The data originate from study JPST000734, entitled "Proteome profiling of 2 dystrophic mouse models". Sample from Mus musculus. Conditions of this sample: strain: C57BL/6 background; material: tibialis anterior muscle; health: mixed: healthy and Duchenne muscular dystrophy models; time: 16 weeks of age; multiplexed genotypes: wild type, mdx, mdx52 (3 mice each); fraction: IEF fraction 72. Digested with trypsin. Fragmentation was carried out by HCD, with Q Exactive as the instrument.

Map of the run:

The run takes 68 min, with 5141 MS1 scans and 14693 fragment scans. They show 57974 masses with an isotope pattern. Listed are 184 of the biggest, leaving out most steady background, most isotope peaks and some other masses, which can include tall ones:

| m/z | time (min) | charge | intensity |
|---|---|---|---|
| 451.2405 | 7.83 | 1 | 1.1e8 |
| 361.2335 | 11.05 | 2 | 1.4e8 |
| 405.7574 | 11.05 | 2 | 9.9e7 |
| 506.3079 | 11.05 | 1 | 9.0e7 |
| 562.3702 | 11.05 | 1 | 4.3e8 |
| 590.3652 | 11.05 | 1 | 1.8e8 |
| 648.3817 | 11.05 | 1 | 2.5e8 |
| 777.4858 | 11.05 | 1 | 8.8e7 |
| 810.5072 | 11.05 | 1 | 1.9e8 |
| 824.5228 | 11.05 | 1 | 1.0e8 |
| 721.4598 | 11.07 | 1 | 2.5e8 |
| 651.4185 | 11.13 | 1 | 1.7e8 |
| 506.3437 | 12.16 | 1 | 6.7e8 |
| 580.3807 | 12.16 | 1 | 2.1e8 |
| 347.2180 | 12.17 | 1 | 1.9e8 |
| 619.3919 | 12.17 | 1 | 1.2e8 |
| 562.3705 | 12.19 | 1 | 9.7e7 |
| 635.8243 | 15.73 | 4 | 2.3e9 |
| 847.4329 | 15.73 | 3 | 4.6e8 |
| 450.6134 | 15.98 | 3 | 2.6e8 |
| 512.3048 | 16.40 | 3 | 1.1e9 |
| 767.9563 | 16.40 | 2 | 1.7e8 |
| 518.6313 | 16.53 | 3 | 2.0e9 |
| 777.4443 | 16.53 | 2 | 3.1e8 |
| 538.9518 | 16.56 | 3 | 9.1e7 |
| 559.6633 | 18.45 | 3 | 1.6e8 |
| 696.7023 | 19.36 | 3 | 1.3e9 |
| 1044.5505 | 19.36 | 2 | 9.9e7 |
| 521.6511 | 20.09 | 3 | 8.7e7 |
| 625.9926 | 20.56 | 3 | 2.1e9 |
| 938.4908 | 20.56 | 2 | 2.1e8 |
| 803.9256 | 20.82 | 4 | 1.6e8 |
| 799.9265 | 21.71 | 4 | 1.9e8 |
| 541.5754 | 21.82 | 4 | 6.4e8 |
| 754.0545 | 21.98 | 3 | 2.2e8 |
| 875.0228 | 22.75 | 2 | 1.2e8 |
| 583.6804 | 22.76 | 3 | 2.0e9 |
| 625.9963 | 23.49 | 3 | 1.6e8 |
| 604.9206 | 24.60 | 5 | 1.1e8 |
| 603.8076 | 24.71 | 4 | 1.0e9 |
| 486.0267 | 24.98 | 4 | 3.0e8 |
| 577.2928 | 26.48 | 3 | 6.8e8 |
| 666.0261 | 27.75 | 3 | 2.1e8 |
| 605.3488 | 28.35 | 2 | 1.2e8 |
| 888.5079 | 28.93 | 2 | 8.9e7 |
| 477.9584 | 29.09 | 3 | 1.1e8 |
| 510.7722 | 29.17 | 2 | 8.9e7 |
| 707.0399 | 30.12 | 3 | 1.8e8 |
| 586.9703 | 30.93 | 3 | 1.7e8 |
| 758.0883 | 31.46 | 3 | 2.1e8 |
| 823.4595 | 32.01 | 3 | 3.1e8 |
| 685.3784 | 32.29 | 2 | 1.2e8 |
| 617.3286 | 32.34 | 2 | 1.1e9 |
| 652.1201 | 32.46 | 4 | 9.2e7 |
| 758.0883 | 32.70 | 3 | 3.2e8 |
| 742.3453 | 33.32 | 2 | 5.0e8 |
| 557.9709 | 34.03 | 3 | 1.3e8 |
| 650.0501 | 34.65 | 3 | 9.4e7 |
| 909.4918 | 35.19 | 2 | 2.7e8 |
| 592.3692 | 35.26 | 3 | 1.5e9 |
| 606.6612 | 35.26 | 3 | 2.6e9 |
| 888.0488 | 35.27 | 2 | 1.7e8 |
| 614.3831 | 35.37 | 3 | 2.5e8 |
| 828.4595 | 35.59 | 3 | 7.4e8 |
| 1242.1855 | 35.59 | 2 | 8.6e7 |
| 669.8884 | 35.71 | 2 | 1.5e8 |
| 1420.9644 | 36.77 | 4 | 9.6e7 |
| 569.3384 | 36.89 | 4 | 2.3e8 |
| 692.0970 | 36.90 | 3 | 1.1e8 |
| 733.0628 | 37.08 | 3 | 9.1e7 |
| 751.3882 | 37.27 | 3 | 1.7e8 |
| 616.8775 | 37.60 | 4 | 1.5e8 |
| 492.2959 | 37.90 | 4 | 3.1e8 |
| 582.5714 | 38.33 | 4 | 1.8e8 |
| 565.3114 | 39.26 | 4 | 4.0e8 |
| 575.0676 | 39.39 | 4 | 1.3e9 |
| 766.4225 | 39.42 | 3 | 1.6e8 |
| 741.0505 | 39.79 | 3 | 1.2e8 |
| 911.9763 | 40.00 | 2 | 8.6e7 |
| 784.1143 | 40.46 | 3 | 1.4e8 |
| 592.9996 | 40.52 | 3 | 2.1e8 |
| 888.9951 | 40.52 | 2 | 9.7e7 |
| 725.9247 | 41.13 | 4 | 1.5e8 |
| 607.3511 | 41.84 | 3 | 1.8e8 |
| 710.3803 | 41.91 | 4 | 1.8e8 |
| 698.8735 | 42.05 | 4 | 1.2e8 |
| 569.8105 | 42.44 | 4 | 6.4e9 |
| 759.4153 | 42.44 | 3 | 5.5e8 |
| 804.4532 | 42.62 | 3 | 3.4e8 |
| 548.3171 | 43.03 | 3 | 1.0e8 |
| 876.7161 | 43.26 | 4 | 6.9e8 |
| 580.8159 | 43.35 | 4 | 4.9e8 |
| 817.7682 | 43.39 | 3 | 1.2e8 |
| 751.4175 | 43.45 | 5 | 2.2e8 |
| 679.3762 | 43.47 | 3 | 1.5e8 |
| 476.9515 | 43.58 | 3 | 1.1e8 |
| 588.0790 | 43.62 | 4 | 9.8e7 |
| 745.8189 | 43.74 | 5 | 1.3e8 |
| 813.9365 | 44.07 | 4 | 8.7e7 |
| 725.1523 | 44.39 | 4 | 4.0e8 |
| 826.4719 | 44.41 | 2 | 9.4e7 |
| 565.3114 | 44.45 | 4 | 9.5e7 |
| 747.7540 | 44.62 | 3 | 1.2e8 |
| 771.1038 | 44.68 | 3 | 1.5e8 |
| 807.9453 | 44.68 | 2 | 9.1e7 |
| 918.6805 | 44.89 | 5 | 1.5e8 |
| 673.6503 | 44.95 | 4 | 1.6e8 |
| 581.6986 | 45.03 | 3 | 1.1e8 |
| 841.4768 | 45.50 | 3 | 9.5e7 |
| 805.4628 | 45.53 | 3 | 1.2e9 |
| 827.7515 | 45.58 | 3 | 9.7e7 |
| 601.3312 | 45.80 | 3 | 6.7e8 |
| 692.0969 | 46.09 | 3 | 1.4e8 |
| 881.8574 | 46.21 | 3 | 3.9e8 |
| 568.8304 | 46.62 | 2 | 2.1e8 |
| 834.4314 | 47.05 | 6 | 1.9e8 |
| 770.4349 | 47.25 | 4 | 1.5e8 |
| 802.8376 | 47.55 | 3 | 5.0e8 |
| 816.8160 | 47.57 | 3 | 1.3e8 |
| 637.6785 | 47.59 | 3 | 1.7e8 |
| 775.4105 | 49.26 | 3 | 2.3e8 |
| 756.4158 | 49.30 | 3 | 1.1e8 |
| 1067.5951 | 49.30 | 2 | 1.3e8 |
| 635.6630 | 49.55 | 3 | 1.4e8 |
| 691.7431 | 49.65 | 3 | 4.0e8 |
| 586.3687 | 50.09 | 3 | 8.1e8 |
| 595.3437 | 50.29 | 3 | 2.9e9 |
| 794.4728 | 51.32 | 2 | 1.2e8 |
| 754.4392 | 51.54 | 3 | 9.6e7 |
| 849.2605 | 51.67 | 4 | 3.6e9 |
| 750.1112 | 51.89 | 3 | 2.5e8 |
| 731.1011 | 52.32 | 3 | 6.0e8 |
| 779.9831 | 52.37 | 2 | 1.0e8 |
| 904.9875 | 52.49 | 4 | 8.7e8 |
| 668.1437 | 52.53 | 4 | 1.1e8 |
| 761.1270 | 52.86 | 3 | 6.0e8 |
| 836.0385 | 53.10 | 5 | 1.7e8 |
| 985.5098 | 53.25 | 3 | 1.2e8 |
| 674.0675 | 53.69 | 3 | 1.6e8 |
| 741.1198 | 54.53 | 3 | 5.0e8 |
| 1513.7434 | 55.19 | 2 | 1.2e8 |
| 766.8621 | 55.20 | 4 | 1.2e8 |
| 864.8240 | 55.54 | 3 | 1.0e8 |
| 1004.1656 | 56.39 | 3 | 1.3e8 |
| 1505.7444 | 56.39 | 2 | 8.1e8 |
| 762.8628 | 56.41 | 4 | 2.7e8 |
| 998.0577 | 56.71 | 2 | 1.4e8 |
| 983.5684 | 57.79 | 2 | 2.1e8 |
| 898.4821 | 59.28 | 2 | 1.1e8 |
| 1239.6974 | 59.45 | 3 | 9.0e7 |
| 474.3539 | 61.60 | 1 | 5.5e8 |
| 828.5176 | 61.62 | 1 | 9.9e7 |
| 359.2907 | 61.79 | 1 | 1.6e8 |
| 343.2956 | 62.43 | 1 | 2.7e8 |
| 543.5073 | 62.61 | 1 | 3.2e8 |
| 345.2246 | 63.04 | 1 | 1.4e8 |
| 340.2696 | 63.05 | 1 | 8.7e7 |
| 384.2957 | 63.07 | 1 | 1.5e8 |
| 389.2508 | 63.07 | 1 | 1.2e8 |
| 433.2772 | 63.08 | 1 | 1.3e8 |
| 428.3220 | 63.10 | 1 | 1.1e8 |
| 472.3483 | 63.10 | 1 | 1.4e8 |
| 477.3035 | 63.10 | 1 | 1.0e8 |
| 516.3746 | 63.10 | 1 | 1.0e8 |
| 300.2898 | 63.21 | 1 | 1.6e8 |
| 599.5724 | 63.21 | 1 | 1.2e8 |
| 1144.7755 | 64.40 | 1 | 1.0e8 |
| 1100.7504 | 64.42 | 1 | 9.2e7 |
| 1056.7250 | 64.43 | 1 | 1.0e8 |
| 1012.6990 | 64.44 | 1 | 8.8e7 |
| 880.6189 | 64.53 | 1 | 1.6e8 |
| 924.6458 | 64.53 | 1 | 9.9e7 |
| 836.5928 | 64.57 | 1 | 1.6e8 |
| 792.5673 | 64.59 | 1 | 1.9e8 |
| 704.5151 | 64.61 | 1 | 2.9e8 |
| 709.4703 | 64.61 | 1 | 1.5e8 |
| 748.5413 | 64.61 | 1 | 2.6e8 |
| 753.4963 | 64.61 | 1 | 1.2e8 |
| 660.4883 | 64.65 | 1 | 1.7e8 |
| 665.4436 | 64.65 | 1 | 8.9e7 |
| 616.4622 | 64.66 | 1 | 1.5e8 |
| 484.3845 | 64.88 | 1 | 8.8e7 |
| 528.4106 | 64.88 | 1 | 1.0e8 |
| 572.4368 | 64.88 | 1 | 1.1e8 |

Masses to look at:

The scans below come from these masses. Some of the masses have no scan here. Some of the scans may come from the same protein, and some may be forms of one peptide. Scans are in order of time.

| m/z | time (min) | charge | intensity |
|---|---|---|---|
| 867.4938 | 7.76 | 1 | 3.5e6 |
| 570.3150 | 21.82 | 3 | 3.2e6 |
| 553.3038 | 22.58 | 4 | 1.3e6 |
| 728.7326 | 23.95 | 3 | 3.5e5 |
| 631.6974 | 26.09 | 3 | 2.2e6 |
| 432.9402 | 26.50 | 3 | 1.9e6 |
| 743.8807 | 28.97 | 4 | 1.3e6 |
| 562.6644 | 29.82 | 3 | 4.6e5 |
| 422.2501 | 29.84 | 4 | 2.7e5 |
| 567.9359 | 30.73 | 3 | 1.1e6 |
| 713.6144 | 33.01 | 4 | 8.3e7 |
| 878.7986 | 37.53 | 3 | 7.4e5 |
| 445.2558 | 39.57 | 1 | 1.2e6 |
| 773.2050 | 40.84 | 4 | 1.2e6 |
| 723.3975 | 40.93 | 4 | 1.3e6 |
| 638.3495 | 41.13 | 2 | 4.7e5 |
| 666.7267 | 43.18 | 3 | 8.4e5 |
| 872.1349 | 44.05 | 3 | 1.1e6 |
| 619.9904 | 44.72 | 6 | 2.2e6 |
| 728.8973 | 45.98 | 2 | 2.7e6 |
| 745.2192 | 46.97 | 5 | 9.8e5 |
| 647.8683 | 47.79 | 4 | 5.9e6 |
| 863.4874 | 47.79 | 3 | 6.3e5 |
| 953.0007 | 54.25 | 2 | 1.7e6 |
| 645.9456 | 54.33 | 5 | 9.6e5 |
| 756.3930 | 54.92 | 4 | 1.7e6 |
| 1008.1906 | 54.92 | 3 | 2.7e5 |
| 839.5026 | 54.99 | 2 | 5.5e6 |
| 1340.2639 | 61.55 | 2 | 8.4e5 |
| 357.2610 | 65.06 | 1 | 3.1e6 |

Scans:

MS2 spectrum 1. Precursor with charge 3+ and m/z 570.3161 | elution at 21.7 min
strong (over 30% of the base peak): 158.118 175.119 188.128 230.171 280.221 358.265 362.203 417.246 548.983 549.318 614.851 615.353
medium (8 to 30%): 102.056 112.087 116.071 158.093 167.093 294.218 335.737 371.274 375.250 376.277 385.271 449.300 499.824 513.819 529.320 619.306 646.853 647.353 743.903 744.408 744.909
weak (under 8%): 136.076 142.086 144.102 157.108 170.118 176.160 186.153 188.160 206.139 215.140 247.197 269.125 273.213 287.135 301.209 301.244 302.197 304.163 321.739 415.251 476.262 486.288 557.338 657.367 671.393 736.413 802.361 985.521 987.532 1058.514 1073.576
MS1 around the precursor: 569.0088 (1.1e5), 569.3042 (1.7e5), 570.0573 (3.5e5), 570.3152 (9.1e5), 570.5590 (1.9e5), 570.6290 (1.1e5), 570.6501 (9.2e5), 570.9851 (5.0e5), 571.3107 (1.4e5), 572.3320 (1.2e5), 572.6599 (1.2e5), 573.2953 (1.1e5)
Matched peaks:
y1: 175.119
y2: 304.163
y3: 417.246
y5: 619.306
b1 2+: 294.218
b7 2+: 646.853
y1-H2O: 157.108
y1-NH3: 158.093
y2-NH3: 287.135
y9-CH4SO: 1058.514
precursor-CH4SO 3+: 548.983
imm. E: 102.056
imm. R-NH3: 112.087
intact tag: 230.171
precursor-CH4SO 3+ 13C: 549.318
b7 2+ 13C: 647.353
Peptide: (tmt)-K(tmt)M(ox)VQESDLER (99%)

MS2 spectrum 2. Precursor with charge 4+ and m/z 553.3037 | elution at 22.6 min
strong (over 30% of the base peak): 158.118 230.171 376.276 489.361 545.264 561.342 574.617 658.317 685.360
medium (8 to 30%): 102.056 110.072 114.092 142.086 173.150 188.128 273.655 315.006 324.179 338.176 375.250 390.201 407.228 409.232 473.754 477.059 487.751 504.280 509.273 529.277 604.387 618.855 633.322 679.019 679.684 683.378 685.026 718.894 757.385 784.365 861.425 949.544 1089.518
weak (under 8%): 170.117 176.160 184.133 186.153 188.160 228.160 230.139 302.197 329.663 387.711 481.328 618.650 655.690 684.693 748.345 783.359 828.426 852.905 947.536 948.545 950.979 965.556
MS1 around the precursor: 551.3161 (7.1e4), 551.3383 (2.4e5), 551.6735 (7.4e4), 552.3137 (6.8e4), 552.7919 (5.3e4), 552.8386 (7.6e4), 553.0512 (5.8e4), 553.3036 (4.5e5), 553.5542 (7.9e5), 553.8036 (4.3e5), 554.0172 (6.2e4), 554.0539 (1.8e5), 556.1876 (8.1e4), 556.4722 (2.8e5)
Matched peaks:
y1: 376.276
y2: 489.361
y3: 604.387
y4 2+: 481.328
y5 2+: 561.342
y6 2+: 618.855
y7 2+: 683.378
y8 2+: 718.894
b1: 390.201
b2 2+: 273.655
b3 2+: 338.176
b4 2+: 387.711
b6 2+: 487.751
b7: 1089.518
b7 2+: 545.264
b10 2+: 861.425
b10 3+: 574.617
b2-NH3: 529.277
b3-NH3: 658.317
b3-NH3 2+: 329.663
b4-NH3: 757.385
b5-NH3: 828.426
b10-NH3 2+: 852.905
internal N(deam)C(cam)K(tmt): 633.322
internal N(deam)C(cam)K(tmt)D: 748.345
imm. E: 102.056
intact tag: 230.171
Peptide: (tmt)-C(cam)REVAEN(deam)C(cam)K(tmt)DIK(tmt) (99%)

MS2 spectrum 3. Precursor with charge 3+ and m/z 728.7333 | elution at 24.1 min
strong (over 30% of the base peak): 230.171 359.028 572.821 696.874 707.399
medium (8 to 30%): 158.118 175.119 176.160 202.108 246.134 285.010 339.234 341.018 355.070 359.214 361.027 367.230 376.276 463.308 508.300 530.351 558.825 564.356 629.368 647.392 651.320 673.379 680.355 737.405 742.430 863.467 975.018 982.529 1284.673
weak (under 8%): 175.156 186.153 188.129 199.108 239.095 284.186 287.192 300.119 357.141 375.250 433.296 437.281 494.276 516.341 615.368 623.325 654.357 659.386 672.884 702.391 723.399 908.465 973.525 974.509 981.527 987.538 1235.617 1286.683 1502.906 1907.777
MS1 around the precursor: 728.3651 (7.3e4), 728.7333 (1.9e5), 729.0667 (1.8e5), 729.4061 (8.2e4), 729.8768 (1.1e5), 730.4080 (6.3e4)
Matched peaks:
y1: 376.276
y2: 463.308
y3: 564.356
b1: 287.192
b5 2+: 508.300
b6 2+: 572.821
b7 2+: 629.368
b8 2+: 672.884
b9 2+: 737.405
y4-CH4SO: 647.392
y6-CH4SO: 863.467
precursor-CH4SO 3+: 707.399
intact tag: 230.171
Peptide: (tmt)-GQK(tmt)ENELSEM(ox)TSK(tmt) (98%)

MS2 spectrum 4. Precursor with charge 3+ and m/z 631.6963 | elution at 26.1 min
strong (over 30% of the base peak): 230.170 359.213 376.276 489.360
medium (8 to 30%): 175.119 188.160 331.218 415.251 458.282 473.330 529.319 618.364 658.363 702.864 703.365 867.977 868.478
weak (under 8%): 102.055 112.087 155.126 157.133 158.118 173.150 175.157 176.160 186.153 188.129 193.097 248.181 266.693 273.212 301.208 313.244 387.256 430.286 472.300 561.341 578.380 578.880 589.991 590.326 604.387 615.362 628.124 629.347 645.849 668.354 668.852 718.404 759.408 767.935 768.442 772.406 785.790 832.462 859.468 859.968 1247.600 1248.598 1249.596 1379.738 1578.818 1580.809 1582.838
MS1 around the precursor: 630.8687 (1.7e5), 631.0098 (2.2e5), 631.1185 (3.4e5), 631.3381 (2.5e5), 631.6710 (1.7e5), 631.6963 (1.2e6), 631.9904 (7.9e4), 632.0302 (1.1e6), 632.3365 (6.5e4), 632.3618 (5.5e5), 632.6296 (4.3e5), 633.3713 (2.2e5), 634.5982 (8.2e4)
Compared with scan 2, the neutral mass is about 317.12 Da lighter. The peaks in common include that scan's y1, y2, y3 and y5 2+. Shifted by that mass, divided by the ion's charge: that scan's b7 to 772.406 (b5 here), b10 2+ to 702.864 (b8 2+ here).
Matched peaks:
y1: 376.276
y2: 489.360
y3: 604.387
y5 2+: 561.341
y6 2+: 618.364
y8 2+: 718.404
y9 2+: 767.935
b1: 359.213
b2: 458.282
b3: 529.319
b4: 658.363
b5: 772.406
b8 2+: 702.864
b9 2+: 759.408
a1: 331.218
a2: 430.286
imm. E: 102.055
intact tag: 230.170
b8 2+ 13C: 703.365
y9 2+ 13C: 768.442
Peptide: (tmt)-EVAENC(cam)K(tmt)DIK(tmt) (99%)

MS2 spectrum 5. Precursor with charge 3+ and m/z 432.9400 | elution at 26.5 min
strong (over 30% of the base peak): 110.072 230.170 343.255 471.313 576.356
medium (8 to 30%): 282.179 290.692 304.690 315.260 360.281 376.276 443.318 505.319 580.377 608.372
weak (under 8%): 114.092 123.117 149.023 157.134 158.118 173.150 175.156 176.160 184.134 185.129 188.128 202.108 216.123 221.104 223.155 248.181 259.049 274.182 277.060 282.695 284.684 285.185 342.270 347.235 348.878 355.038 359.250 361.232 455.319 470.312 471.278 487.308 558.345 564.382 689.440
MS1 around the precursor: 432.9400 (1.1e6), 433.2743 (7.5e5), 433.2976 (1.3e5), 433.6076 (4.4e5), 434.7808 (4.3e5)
Matched peaks:
y1: 376.276
y2: 505.319
y3: 576.356
y4: 689.440
b1: 343.255
b2: 471.313
b3: 608.372
b3 2+: 304.690
b4 2+: 361.232
y1-NH3: 359.250
y2-H2O: 487.308
y3-H2O: 558.345
a1: 315.260
a2: 443.318
a3: 580.377
internal LA-CO: 157.134
internal LA: 185.129
imm. H: 110.072
intact tag: 230.170
Peptide: (tmt)-LQHLAEK(tmt) (99%)

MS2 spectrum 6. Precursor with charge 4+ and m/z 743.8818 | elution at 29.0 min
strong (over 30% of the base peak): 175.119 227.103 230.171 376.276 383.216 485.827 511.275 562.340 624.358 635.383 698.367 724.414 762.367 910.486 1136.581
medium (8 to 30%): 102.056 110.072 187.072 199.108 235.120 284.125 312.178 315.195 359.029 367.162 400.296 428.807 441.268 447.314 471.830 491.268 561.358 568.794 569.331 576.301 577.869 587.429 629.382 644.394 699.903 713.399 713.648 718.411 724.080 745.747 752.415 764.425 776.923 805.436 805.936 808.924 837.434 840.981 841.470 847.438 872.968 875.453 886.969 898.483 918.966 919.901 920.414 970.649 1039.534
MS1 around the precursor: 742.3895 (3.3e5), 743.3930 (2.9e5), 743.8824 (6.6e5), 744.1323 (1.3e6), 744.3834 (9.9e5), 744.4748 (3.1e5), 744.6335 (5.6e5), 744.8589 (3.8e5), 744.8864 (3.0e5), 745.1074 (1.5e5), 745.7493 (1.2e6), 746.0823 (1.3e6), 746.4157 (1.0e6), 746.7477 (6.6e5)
Matched peaks:
y1: 175.119
y2: 312.178
y3: 383.216
y4: 511.275
y5: 624.358
y6: 752.415
y8: 910.486
y9: 1039.534
y10: 1136.581
y10 2+: 568.794
b3: 576.301
b5: 762.367
b6: 875.453
b13 2+: 918.966
b2-CH4SO: 441.268
b5-CH4SO: 698.367
internal PEG: 284.125
internal K(tmt)DGV: 629.382
imm. E: 102.056
imm. H: 110.072
intact tag: 230.171
Peptide: (tmt)-M(ox)QAGEIGEM(ox)K(tmt)DGVPEGTQLQAHR (99%)

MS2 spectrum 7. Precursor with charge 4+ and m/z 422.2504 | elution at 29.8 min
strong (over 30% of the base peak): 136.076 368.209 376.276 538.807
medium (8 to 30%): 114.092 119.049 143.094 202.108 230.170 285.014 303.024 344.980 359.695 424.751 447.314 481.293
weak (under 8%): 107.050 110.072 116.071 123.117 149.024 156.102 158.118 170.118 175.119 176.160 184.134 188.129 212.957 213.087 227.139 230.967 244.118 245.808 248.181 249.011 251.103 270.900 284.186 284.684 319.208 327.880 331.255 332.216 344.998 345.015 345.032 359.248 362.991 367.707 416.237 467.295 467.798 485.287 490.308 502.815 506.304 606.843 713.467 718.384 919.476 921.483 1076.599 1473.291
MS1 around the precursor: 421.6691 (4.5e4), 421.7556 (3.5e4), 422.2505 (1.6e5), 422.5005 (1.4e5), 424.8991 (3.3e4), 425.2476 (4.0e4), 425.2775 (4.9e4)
Matched peaks:
y1: 376.276
y2: 447.314
b4 2+: 368.209
b4 3+: 245.808
b5 2+: 424.751
b6 2+: 481.293
b7: 1076.599
b7 2+: 538.807
y1-NH3: 359.248
b2-NH3: 506.304
b4-NH3: 718.384
b4-NH3 2+: 359.695
b5-NH3 2+: 416.237
internal PD: 213.087
imm. H: 110.072
imm. Y: 136.076
intact tag: 230.170
Peptide: (tmt)-HRPDLIDYAK(tmt) (99%)

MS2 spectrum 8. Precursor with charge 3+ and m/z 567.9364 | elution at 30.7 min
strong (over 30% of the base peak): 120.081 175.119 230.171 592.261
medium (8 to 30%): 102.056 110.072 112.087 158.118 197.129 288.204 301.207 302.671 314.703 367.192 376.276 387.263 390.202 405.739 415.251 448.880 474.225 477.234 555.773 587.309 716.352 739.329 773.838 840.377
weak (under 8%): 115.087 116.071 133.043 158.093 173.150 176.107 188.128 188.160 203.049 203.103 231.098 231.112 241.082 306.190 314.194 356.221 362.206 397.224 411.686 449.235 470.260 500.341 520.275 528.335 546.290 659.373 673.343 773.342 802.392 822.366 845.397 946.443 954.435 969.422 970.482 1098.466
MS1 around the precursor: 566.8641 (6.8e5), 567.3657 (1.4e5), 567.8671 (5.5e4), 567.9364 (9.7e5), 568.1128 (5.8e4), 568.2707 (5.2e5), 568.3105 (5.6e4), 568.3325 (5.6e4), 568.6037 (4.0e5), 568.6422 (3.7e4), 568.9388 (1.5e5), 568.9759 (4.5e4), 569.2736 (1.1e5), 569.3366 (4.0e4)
Matched peaks:
y1: 175.119
y4 2+: 302.671
y5 2+: 367.192
y8 2+: 555.773
b1: 390.202
b2: 477.234
b3: 592.261
b4: 739.329
b5: 840.377
b6: 969.422
b7: 1098.466
y1-NH3: 158.093
y2-NH3: 314.194
y3-NH3: 474.225
y4-NH3: 587.309
y5-NH3: 716.352
y6-NH3: 845.397
y7-NH3: 946.443
b5-H2O: 822.366
a1: 362.206
a2: 449.235
internal TE-CO: 203.103
internal TE: 231.098
imm. E: 102.056
imm. R-NH3: 112.087
imm. F: 120.081
imm. C(cam): 133.043
intact tag: 230.171
Peptide: (tmt)-C(cam)SDFTEEIC(cam)RR (99%)

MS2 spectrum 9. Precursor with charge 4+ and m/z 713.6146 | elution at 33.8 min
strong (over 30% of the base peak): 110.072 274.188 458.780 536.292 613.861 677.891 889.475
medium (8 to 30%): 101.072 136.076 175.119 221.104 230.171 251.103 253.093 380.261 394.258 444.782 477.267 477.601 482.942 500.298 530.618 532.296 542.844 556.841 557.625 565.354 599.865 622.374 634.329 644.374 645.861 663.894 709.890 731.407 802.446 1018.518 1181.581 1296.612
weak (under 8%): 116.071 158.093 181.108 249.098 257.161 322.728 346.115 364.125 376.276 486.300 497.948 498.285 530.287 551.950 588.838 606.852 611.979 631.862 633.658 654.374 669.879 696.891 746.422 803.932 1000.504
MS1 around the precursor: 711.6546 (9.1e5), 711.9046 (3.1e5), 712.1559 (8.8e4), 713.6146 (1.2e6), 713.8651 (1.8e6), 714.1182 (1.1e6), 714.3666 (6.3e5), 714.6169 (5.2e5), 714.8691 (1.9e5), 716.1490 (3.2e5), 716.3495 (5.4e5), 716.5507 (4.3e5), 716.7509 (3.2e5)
Matched peaks:
y1: 175.119
y2: 274.188
y5: 644.374
y6: 731.407
y7: 802.446
y8: 889.475
y9: 1018.518
y10: 1181.581
y11: 1296.612
b2 2+: 322.728
b3 2+: 394.258
b4 2+: 458.780
b5 2+: 532.296
b6 2+: 588.838
b7 2+: 645.861
b8 2+: 709.890
b10 3+: 557.625
b11 3+: 611.979
y1-NH3: 158.093
y2-NH3: 257.161
y9-H2O: 1000.504
internal HD: 253.093
imm. Q: 101.072
imm. H: 110.072
imm. Y: 136.076
intact tag: 230.171
Peptide: (tmt)-GK(tmt)E(me)EM(ox)LNQHDYESASLQEVR (80%); else (tmt)-GK(tmt)EE(me)M(ox)LNQHDYESASLQEVR (10%)
Same sequence; the site is what is uncertain.

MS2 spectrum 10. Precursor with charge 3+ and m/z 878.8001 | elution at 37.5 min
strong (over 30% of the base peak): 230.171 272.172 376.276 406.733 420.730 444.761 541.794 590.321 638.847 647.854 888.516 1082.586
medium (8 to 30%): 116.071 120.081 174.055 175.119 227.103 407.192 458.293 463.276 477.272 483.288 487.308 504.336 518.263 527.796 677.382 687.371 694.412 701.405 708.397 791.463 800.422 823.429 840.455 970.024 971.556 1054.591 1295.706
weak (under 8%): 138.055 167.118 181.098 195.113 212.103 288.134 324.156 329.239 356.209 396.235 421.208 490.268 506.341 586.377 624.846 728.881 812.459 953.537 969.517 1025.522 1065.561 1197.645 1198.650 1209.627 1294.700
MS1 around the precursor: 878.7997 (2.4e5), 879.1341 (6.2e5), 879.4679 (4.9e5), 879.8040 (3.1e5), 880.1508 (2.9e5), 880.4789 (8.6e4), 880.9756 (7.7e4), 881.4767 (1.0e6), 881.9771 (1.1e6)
Matched peaks:
y1: 376.276
y2: 504.336
y3: 694.412
y4: 791.463
y4 2+: 396.235
y5: 888.516
y5 2+: 444.761
b5 2+: 356.209
b6: 840.455
b6 2+: 420.730
b7: 953.537
b7 2+: 477.272
b8: 1082.586
b8 2+: 541.794
b9 2+: 590.321
b10 2+: 638.847
b11 2+: 687.371
b13 2+: 800.422
y2-NH3: 487.308
y3-NH3: 677.382
y6-CH4SO: 971.556
y8-CH4SO: 1197.645
y9-CH4SO: 1294.700
b3-NH3: 483.288
b6-NH3: 823.429
b8-NH3: 1065.561
a6: 812.459
a8: 1054.591
internal PP-CO: 167.118
internal PP: 195.113
internal PN: 212.103
internal EP: 227.103
internal PW(kyn): 288.134
internal EPP: 324.156
internal EPPP: 421.208
internal PPPPE: 518.263
intact tag: 230.171
y8-CH4SO 13C: 1198.650
Peptide: (tmt)-GGRPNEIEPPPPEM(ox)PPW(kyn)QK(tmt) (90%)

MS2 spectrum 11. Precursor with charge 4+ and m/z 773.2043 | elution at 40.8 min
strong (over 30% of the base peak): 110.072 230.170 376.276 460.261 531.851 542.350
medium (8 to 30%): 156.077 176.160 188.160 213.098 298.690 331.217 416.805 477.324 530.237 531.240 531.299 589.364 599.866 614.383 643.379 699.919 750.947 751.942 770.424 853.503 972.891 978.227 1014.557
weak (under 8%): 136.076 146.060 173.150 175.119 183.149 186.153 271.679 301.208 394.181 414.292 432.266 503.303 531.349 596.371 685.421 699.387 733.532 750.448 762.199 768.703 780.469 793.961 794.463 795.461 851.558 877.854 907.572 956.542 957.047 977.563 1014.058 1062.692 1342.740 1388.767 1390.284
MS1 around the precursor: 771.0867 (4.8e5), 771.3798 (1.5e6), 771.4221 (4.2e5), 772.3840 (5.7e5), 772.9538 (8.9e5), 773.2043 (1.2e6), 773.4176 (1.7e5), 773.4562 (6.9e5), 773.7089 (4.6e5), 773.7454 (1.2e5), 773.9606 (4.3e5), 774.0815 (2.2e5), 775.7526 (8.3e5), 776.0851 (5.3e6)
Matched peaks:
y1: 376.276
y2: 733.532
y3 2+: 416.805
y5: 1062.692
y5 2+: 531.851
y6 2+: 589.364
y9 2+: 751.942
y10 2+: 795.461
y18 3+: 853.503
b1: 331.217
b2: 460.261
b3: 531.299
b5: 699.387
b6: 770.424
b8 2+: 599.866
b9 2+: 643.379
b10 2+: 699.919
b11 2+: 750.448
b12 2+: 793.961
b15 2+: 956.542
b16 2+: 1014.058
a2: 432.266
a3: 503.303
precursor-NH3 4+: 768.703
intact tag: 230.170
b11 2+ 13C: 750.947
b12 2+ 13C: 794.463
b15 2+ 13C: 957.047
b16 2+ 13C: 1014.557
Peptide: (tmt)-TEAPAAAK(tmt)SLTSPLDDTEVK(tmt)K(tmt) as its M+1 isotope (99%)

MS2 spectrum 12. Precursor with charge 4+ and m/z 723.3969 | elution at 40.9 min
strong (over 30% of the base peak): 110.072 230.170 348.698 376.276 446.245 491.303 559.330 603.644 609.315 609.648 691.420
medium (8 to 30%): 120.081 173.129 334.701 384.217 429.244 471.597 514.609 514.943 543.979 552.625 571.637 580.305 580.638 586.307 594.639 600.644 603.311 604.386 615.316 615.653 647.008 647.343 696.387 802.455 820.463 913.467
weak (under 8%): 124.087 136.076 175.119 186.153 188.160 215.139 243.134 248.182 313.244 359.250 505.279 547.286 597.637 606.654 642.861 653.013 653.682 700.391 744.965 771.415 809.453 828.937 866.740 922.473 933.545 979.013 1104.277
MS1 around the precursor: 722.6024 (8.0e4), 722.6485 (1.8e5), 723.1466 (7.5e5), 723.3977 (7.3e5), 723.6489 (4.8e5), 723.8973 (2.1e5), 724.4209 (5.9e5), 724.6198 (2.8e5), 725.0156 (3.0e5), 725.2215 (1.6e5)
Matched peaks:
y1: 376.276
y2: 491.303
y3: 604.386
y4: 691.420
y5: 820.463
y6: 933.545
b2: 446.245
b3: 559.330
b4: 696.387
b4 2+: 348.698
b5 2+: 384.217
b7 2+: 642.861
b8 3+: 471.597
b9 2+: 771.415
b9 3+: 514.609
b10 3+: 552.625
b11 3+: 586.307
b12 2+: 922.473
b12 3+: 615.316
b13 2+: 979.013
b13 3+: 653.013
y1-NH3: 359.250
y5-H2O: 802.455
b12-H2O 2+: 913.467
internal EL-CO: 215.139
internal EL: 243.134
imm. H: 110.072
intact tag: 230.170
b9 3+ 13C: 514.943
b12 3+ 13C: 615.653
Peptide: (tmt)-SELHAC(cam)K(tmt)QENTSLLESLDK(tmt) as its M+1 isotope (99%)

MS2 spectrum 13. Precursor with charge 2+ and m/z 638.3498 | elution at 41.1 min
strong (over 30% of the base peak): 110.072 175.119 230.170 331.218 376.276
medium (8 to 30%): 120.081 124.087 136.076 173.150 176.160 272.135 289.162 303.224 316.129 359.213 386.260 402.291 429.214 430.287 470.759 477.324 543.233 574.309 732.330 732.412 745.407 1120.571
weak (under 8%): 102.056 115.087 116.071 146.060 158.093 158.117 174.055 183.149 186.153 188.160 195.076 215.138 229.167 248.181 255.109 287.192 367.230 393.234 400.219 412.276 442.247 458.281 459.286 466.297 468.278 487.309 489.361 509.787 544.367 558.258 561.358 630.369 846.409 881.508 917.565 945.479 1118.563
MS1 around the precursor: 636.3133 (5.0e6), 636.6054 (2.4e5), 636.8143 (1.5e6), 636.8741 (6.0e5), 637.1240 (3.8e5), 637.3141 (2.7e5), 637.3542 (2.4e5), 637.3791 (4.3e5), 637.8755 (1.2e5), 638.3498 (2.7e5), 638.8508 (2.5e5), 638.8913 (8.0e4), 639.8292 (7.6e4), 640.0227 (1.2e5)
Matched peaks:
y1: 175.119
y2: 289.162
y6: 846.409
y7: 945.479
b1: 331.218
b2: 430.287
b4: 745.407
y1-NH3: 158.093
y2-NH3: 272.135
y5-NH3: 732.330
b2-H2O: 412.276
a1: 303.224
a2: 402.291
internal PW(diox)L: 429.214
internal PW(diox)LE: 558.258
imm. E: 102.056
intact tag: 230.170
Peptide: (tmt)-TVPW(diox)LENR (90%)

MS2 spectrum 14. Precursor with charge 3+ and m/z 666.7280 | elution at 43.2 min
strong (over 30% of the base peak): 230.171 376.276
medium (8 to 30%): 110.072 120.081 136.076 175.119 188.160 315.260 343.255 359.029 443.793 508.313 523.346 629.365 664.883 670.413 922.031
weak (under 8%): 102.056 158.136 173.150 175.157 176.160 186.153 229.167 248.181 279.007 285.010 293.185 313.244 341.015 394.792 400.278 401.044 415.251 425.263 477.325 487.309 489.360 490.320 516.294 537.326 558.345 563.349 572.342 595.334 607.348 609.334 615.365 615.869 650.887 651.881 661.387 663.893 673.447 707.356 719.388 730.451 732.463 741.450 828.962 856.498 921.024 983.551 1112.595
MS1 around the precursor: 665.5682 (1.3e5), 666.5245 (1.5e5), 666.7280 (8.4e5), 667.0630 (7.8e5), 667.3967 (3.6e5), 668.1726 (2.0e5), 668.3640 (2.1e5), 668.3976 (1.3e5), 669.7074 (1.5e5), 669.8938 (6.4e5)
Matched peaks:
y1: 376.276
y2: 523.346
y3: 670.413
y4: 741.450
y7: 983.551
y8: 1112.595
b1: 343.255
b4 2+: 443.793
b5 2+: 508.313
b7 2+: 572.342
b8 2+: 629.365
b9 2+: 664.883
a1: 315.260
imm. E: 102.056
imm. F: 120.081
intact tag: 230.171
Peptide: (tmt)-IAK(tmt)DEGANAFFK(tmt) (99%)

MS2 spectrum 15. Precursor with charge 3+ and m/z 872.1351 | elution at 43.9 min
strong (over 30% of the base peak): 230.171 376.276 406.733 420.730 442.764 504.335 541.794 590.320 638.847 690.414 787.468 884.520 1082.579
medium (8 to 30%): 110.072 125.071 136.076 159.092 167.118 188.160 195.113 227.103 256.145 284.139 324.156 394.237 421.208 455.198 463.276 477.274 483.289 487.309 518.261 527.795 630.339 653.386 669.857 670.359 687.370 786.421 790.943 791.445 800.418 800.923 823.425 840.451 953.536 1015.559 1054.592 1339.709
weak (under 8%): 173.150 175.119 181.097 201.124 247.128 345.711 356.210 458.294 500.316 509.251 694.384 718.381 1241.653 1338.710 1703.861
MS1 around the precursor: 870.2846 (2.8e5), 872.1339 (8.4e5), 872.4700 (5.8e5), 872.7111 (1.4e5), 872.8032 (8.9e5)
Against scan 10, this peptide measures about 20.00 Da lighter. Shared peaks include that scan's b8, b8 2+, b9 2+, b10 2+, b11 2+, b13 2+, y1 and y2.
Matched peaks:
y1: 376.276
y2: 504.335
y3: 690.414
y3 2+: 345.711
y4: 787.468
y4 2+: 394.237
y5: 884.520
y5 2+: 442.764
y6: 1015.559
y8: 1241.653
y9: 1338.710
y9 2+: 669.857
y10 2+: 718.381
b3: 500.316
b5 2+: 356.210
b6: 840.451
b6 2+: 420.730
b7: 953.536
b7 2+: 477.274
b8: 1082.579
b8 2+: 541.794
b9 2+: 590.320
b10 2+: 638.847
b11 2+: 687.370
b13 2+: 800.418
y2-NH3: 487.309
b3-NH3: 483.289
b5-NH3: 694.384
b6-NH3: 823.425
b10-NH3 2+: 630.339
a8: 1054.592
internal PP-CO: 167.118
internal PP: 195.113
internal EP: 227.103
internal PW-CO: 256.145
internal PW: 284.139
internal EPP: 324.156
internal EPPP: 421.208
internal PPEM: 455.198
internal PPWQ: 509.251
internal PPPPE: 518.261
imm. W: 159.092
intact tag: 230.171
b13 2+ 13C: 800.923
Peptide: (tmt)-GGRPNEIEPPPPEMPPWQK(tmt) (99%)

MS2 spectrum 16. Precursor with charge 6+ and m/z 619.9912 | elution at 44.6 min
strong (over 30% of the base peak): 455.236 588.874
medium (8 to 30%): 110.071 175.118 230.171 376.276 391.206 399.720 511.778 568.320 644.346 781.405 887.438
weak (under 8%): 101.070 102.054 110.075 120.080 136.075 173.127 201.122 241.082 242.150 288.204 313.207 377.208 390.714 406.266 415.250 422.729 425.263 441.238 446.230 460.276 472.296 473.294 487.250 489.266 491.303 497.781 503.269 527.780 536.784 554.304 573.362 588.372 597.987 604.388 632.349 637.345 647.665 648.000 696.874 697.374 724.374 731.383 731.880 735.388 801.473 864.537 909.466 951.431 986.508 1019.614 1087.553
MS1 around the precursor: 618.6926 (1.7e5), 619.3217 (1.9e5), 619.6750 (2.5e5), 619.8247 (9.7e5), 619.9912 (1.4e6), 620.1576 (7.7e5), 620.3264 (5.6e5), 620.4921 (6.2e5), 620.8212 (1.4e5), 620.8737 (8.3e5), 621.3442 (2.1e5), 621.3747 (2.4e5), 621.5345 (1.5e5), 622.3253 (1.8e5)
Matched peaks:
y1: 175.118
y2: 288.204
y3: 425.263
y4: 554.304
y7: 951.431
b2: 472.296
b4: 644.346
b5: 781.405
b5 2+: 391.206
b6: 909.466
b6 2+: 455.236
b7 2+: 511.778
b8 2+: 568.320
b9 2+: 632.349
b10 2+: 696.874
y5-CH4SO: 637.345
y6-CH4SO: 724.374
y7-CH4SO: 887.438
y8-CH4SO: 986.508
y9-CH4SO: 1087.553
b6-H2O 2+: 446.230
b7-NH3 2+: 503.269
b11-H2O 2+: 731.383
b11-NH3 2+: 731.880
internal FDN(deam)K(tmt): 735.388
imm. Q: 101.070
imm. E: 102.054
imm. H: 110.071
imm. F: 120.080
imm. Y: 136.075
intact tag: 230.171
b10 2+ 13C: 697.374
Peptide: (tmt)-LEGDHQLLQESLVFDN(deam)K(tmt)HTVYSM(ox)EHIR as its M+1 isotope (80%); else (tmt)-LEGDHQLLQESLVFDNK(tmt)HTVYSM(ox)EHIR as its M+2 isotope (5%)
The extra dalton could be deamidation or an isotope peak.

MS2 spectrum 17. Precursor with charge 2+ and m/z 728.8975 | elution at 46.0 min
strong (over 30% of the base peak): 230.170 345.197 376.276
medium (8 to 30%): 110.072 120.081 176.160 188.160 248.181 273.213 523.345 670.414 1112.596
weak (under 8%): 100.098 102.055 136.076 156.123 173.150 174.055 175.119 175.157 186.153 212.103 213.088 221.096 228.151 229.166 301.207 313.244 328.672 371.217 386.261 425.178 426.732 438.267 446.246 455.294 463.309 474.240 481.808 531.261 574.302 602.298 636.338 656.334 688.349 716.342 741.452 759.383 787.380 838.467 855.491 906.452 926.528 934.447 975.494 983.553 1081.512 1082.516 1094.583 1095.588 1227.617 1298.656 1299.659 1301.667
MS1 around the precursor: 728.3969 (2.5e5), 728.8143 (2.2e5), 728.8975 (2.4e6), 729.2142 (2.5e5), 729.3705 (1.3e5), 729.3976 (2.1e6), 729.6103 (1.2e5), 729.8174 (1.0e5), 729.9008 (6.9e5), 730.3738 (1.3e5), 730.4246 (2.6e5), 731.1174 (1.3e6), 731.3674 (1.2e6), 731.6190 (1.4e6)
Relative to scan 14, this peptide measures about 541.38 Da lighter. Shared peaks include that scan's y1, y2, y3, y4, y7 and y8.
Matched peaks:
y1: 376.276
y2: 523.345
y3: 670.414
y4: 741.452
y5: 855.491
y6: 926.528
y7: 983.553
y8: 1112.596
b1: 345.197
b2: 474.240
b3: 531.261
b4: 602.298
b5: 716.342
b6: 787.380
b7: 934.447
b8: 1081.512
y5-NH3: 838.467
y8-H2O: 1094.583
a2: 446.246
a4: 574.302
a5: 688.349
a6: 759.383
a7: 906.452
imm. E: 102.055
imm. F: 120.081
intact tag: 230.170
b8 13C: 1082.516
y8-H2O 13C: 1095.588
Peptide: (tmt)-DEGANAFFK(tmt) (99%)

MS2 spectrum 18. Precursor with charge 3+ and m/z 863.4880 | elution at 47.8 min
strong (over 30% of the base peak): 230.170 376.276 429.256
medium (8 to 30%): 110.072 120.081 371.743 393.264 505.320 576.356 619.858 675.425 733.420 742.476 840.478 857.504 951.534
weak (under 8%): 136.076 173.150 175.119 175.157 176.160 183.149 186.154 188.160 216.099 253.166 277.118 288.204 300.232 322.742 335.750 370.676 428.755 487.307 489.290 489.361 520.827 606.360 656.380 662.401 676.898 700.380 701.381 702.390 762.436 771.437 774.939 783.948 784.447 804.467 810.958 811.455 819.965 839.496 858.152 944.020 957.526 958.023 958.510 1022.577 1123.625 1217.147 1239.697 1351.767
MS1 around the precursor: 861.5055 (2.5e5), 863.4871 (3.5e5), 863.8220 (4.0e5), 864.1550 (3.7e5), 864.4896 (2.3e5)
Matched peaks:
y1: 376.276
y2: 505.320
y2 2+: 253.166
y3: 576.356
y4: 675.425
y5: 804.467
y6: 951.534
y7: 1022.577
y8: 1123.625
b4: 742.476
b4 2+: 371.743
b5: 857.504
b5 2+: 429.256
b9 2+: 619.858
b11 2+: 733.420
b12 2+: 783.948
b15 2+: 957.526
y2-H2O: 487.307
b5-H2O: 839.496
b5-NH3: 840.478
b12-H2O 2+: 774.939
b13-NH3 2+: 810.958
internal NT: 216.099
internal FE: 277.118
imm. F: 120.081
intact tag: 230.170
b12 2+ 13C: 784.447
b13-NH3 2+ 13C: 811.455
Peptide: LRK(tmt)DDPIGNLNTAFEVAEK(tmt) (99%)

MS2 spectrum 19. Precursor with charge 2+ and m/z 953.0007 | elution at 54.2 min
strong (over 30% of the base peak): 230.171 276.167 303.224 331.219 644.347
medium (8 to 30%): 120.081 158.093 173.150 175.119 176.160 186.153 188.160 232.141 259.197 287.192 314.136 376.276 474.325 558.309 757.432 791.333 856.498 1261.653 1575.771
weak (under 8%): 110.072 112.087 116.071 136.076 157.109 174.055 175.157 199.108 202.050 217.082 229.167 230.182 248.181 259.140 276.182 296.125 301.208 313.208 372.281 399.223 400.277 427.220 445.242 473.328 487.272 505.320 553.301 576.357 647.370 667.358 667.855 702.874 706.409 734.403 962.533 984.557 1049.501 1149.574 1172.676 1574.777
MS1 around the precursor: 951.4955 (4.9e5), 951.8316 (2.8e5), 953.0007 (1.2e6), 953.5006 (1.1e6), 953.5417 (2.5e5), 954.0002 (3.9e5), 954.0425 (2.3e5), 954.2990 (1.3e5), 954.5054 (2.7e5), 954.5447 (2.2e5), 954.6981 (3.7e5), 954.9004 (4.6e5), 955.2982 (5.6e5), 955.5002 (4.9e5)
Matched peaks:
y1: 175.119
y2: 276.167
y8: 1049.501
y10: 1261.653
y13: 1574.777
b1: 331.219
b4: 644.347
b5: 757.432
b6: 856.498
b7: 984.557
y1-H2O: 157.109
y1-NH3: 158.093
y2-NH3: 259.140
y6-NH3: 791.333
a1: 303.224
a2: 400.277
internal PT: 199.108
internal TD: 217.082
internal PTD-H2O: 296.125
internal PTD: 314.136
internal PTDL: 427.220
imm. R-NH3: 112.087
intact tag: 230.171
y13 13C: 1575.771
Peptide: (tmt)-TPTDLVQLW(diox)QADTR (85%)

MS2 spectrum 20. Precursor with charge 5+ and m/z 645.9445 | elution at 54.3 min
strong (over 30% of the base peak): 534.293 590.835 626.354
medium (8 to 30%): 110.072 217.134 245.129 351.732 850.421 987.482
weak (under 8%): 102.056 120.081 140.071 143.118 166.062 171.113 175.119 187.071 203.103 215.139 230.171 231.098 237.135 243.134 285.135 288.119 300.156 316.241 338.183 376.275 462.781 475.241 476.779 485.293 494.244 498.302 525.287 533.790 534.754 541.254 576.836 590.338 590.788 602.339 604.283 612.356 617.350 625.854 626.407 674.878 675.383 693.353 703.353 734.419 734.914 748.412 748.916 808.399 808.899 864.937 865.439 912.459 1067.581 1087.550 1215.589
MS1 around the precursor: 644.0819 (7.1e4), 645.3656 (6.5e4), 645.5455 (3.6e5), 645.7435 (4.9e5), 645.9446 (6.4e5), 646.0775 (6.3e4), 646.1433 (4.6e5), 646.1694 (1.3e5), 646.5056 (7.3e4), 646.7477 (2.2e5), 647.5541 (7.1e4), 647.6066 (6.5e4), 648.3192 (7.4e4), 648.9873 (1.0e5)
Matched peaks:
y1: 175.119
y2: 338.183
y3: 475.241
y4: 604.283
y5: 703.353
y6: 850.421
y7: 987.482
y7 2+: 494.244
y9: 1215.589
y11 2+: 693.353
y13 2+: 808.399
y14 2+: 864.937
b2 2+: 351.732
b4 2+: 476.779
b5: 1067.581
b5 2+: 534.293
b6 2+: 590.835
b7 2+: 626.354
b8 2+: 674.878
b9 2+: 748.412
b5-H2O 2+: 525.287
b7-H2O 2+: 617.350
internal GL-CO: 143.118
internal GL: 171.113
internal EG: 187.071
internal TE-CO: 203.103
internal IT: 215.139
internal PF-CO: 217.134
internal TE: 231.098
internal VH: 237.135
internal LE: 243.134
internal PF: 245.129
internal HF: 285.135
internal TEG: 288.119
internal DLA: 300.156
imm. E: 102.056
imm. H: 110.072
imm. F: 120.081
intact tag: 230.171
b8 2+ 13C: 675.383
b9 2+ 13C: 748.916
y13 2+ 13C: 808.899
y14 2+ 13C: 865.439
Peptide: (tmt)-K(tmt)DYSDLAPFITEGLEVHFVEHYR as its M+2 isotope (99%)

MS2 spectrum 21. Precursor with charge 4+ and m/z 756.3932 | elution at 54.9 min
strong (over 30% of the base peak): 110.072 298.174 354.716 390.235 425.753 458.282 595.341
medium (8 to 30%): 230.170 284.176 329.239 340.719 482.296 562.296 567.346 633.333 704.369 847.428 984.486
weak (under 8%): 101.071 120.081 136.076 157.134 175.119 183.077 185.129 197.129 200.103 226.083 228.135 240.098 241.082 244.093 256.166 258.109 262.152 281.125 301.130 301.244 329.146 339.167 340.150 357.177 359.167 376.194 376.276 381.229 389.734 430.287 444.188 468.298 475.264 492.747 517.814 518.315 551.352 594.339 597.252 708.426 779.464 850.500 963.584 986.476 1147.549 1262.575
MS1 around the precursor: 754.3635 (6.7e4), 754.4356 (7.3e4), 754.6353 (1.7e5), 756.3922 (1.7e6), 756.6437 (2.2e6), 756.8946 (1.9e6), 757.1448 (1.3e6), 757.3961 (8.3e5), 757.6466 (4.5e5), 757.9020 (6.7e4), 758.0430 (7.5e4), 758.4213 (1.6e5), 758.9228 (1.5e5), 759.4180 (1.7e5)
Matched peaks:
y1: 175.119
y2: 262.152
y3: 376.194
y4: 475.264
y5: 562.296
y6: 633.333
y7: 704.369
y8: 847.428
y9: 984.486
y9 2+: 492.747
y10: 1147.549
y11: 1262.575
b1: 329.239
b2: 458.282
b3: 595.341
b3 2+: 298.174
b4: 708.426
b4 2+: 354.716
b5: 779.464
b5 2+: 390.235
b6: 850.500
b6 2+: 425.753
b7: 963.584
b7 2+: 482.296
b8 2+: 517.814
y3-NH3: 359.167
b5-H2O 2+: 381.229
a1: 301.244
a2: 430.287
a3: 567.346
internal IA-CO: 157.134
internal IA: 185.129
internal AQ: 200.103
internal NE-H2O: 226.083
internal LN: 228.135
internal QE-H2O: 240.098
internal NE: 244.093
internal IAA: 256.166
internal QE: 258.109
internal HE(me): 281.125
internal YH: 301.130
internal AQE: 329.146
internal ELN-H2O: 339.167
internal ELN: 357.177
internal YHE(me): 444.188
imm. Q: 101.071
imm. H: 110.072
imm. Y: 136.076
intact tag: 230.170
b8 2+ 13C: 518.315
Peptide: (tmt)-VEHIAALAQELNELDYHE(me)AASVNSR (90%)

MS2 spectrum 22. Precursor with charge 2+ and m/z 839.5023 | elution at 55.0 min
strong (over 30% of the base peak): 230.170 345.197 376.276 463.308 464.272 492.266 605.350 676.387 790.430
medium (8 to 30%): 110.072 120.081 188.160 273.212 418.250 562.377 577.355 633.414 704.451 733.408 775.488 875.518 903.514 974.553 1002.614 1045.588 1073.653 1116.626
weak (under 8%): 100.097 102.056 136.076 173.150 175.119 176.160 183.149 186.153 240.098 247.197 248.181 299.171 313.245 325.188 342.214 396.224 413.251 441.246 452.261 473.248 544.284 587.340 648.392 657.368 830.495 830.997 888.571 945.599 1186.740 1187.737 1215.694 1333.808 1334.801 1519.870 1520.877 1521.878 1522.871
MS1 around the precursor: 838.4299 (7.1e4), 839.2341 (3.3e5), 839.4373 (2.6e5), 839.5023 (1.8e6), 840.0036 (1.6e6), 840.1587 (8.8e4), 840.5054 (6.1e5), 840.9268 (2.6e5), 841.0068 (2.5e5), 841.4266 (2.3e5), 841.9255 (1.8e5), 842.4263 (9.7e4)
Matched peaks:
y1: 376.276
y2: 463.308
y3: 562.377
y4: 633.414
y5: 704.451
y6: 775.488
y7: 888.571
y8: 945.599
y9: 1002.614
y10: 1073.653
y11: 1186.740
y12: 1333.808
b1: 345.197
b2: 492.266
b3: 605.350
b4: 676.387
b5: 733.408
b6: 790.430
b7: 903.514
b8: 974.553
b9: 1045.588
b10: 1116.626
b11: 1215.694
b3-H2O: 587.340
a2: 464.272
a3: 577.355
a4: 648.392
a7: 875.518
precursor-H2O 2+: 830.495
internal LAGG: 299.171
imm. F: 120.081
intact tag: 230.170
precursor-H2O 2+ 13C: 830.997
y11 13C: 1187.737
y12 13C: 1334.801
Peptide: (tmt)-DFLAGGIAAAVSK(tmt) (99%)

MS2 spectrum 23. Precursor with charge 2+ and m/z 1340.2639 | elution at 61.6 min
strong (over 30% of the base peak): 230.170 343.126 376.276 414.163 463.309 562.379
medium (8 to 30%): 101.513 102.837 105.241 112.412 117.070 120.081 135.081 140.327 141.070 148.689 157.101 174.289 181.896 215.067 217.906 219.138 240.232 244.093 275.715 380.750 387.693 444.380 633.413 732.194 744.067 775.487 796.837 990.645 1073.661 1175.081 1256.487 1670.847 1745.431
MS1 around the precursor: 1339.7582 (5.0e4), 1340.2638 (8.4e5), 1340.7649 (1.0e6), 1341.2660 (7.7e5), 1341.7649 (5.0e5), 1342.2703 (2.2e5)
Against scan 22, the neutral mass is about 1001.52 Da heavier. Shared peaks include that scan's y1, y2, y3, y4, y6 and y10.
Matched peaks:
y1: 376.276
y2: 463.309
y3: 562.379
y4: 633.413
y6: 775.487
y10: 1073.661
b2: 215.067
b3: 343.126
b4: 414.163
internal DQ: 244.093
imm. F: 120.081
intact tag: 230.170
Peptide: (ac)-GDQALSFLK(tmt)DFLAGGIAAAVSK(tmt) (90%)

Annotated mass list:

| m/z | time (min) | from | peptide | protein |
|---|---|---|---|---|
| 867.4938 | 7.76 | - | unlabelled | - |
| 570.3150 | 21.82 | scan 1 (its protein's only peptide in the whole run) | (tmt)-K(tmt)M(ox)VQESDLER | Alg2 (rests on one peptide) |
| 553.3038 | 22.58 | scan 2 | (tmt)-C(cam)REVAEN(deam)C(cam)K(tmt)DIK(tmt) | Idh3a |
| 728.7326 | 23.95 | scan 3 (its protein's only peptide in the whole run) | (tmt)-GQK(tmt)ENELSEM(ox)TSK(tmt) | Setdb1 (rests on one peptide) |
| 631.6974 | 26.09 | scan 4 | (tmt)-EVAENC(cam)K(tmt)DIK(tmt) | Idh3a |
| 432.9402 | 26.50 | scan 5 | (tmt)-LQHLAEK(tmt) | Actn3 |
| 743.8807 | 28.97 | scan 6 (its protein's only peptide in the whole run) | (tmt)-M(ox)QAGEIGEM(ox)K(tmt)DGVPEGTQLQAHR | Ybx3 (rests on one peptide) |
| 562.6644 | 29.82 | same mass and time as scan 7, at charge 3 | (tmt)-HRPDLIDYAK(tmt) | Actn3 |
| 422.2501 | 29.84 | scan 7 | (tmt)-HRPDLIDYAK(tmt) | Actn3 |
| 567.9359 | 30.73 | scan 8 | (tmt)-C(cam)SDFTEEIC(cam)RR | Idh3a |
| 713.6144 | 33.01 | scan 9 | (tmt)-GK(tmt)E(me)EM(ox)LNQHDYESASLQEVR (site uncertain) | Actn3 |
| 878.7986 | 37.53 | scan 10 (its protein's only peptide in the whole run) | (tmt)-GGRPNEIEPPPPEM(ox)PPW(kyn)QK(tmt) | Fam98a (or a close relative) (rests on one peptide) |
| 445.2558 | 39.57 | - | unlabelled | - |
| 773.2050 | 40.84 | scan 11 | (tmt)-TEAPAAAK(tmt)SLTSPLDDTEVK(tmt)K(tmt) as its M+1 isotope | Vapb |
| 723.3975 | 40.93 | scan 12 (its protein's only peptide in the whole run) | (tmt)-SELHAC(cam)K(tmt)QENTSLLESLDK(tmt) as its M+1 isotope | Pcnt (rests on one peptide) |
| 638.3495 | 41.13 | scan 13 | (tmt)-TVPW(diox)LENR | Actn3 |
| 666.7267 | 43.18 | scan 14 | (tmt)-IAK(tmt)DEGANAFFK(tmt) | Slc25a4 |
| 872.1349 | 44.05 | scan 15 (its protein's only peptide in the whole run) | (tmt)-GGRPNEIEPPPPEMPPWQK(tmt) | Fam98a (or a close relative) (rests on one peptide) |
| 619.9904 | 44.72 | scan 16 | (tmt)-LEGDHQLLQESLVFDN(deam)K(tmt)HTVYSM(ox)EHIR as its M+1 isotope (uncertain) | Actn3 |
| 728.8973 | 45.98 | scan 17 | (tmt)-DEGANAFFK(tmt) | Slc25a4 |
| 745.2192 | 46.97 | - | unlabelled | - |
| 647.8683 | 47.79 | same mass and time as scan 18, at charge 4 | LRK(tmt)DDPIGNLNTAFEVAEK(tmt) | Actn3 |
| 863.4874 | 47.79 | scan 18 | LRK(tmt)DDPIGNLNTAFEVAEK(tmt) | Actn3 |
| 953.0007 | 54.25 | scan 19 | (tmt)-TPTDLVQLW(diox)QADTR | Ankrd2 |
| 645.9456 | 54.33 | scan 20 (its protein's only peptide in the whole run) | (tmt)-K(tmt)DYSDLAPFITEGLEVHFVEHYR as its M+2 isotope | Lonp1 (rests on one peptide) |
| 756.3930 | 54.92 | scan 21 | (tmt)-VEHIAALAQELNELDYHE(me)AASVNSR | Actn3 |
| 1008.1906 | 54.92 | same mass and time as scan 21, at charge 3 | (tmt)-VEHIAALAQELNELDYHE(me)AASVNSR | Actn3 |
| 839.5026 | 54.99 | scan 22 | (tmt)-DFLAGGIAAAVSK(tmt) | Slc25a4 |
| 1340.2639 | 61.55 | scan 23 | (ac)-GDQALSFLK(tmt)DFLAGGIAAAVSK(tmt) | Slc25a4 |
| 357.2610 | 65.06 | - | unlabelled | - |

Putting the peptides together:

- Scans 2, 4 and 8: 3 peptides of Isocitrate dehydrogenase [NAD] subunit alpha, mitochondrial (Idh3a, Q9D6R2). These scans cover residues 215-226 and 351-361 of its 366 residues.
- Scans 5, 7, 9, 13, 16, 18 and 21: 7 peptides of Alpha-actinin-3 (Actn3, O88990). These scans cover residues 199-227, 306-313, 405-411, 425-444, 464-488 and 701-727 of its 900 residues.
- Scans 14, 17, 22 and 23: 4 peptides of ADP/ATP translocase 1 (Slc25a4, P48962). These scans cover residues 2-23 and 261-272 of its 298 residues.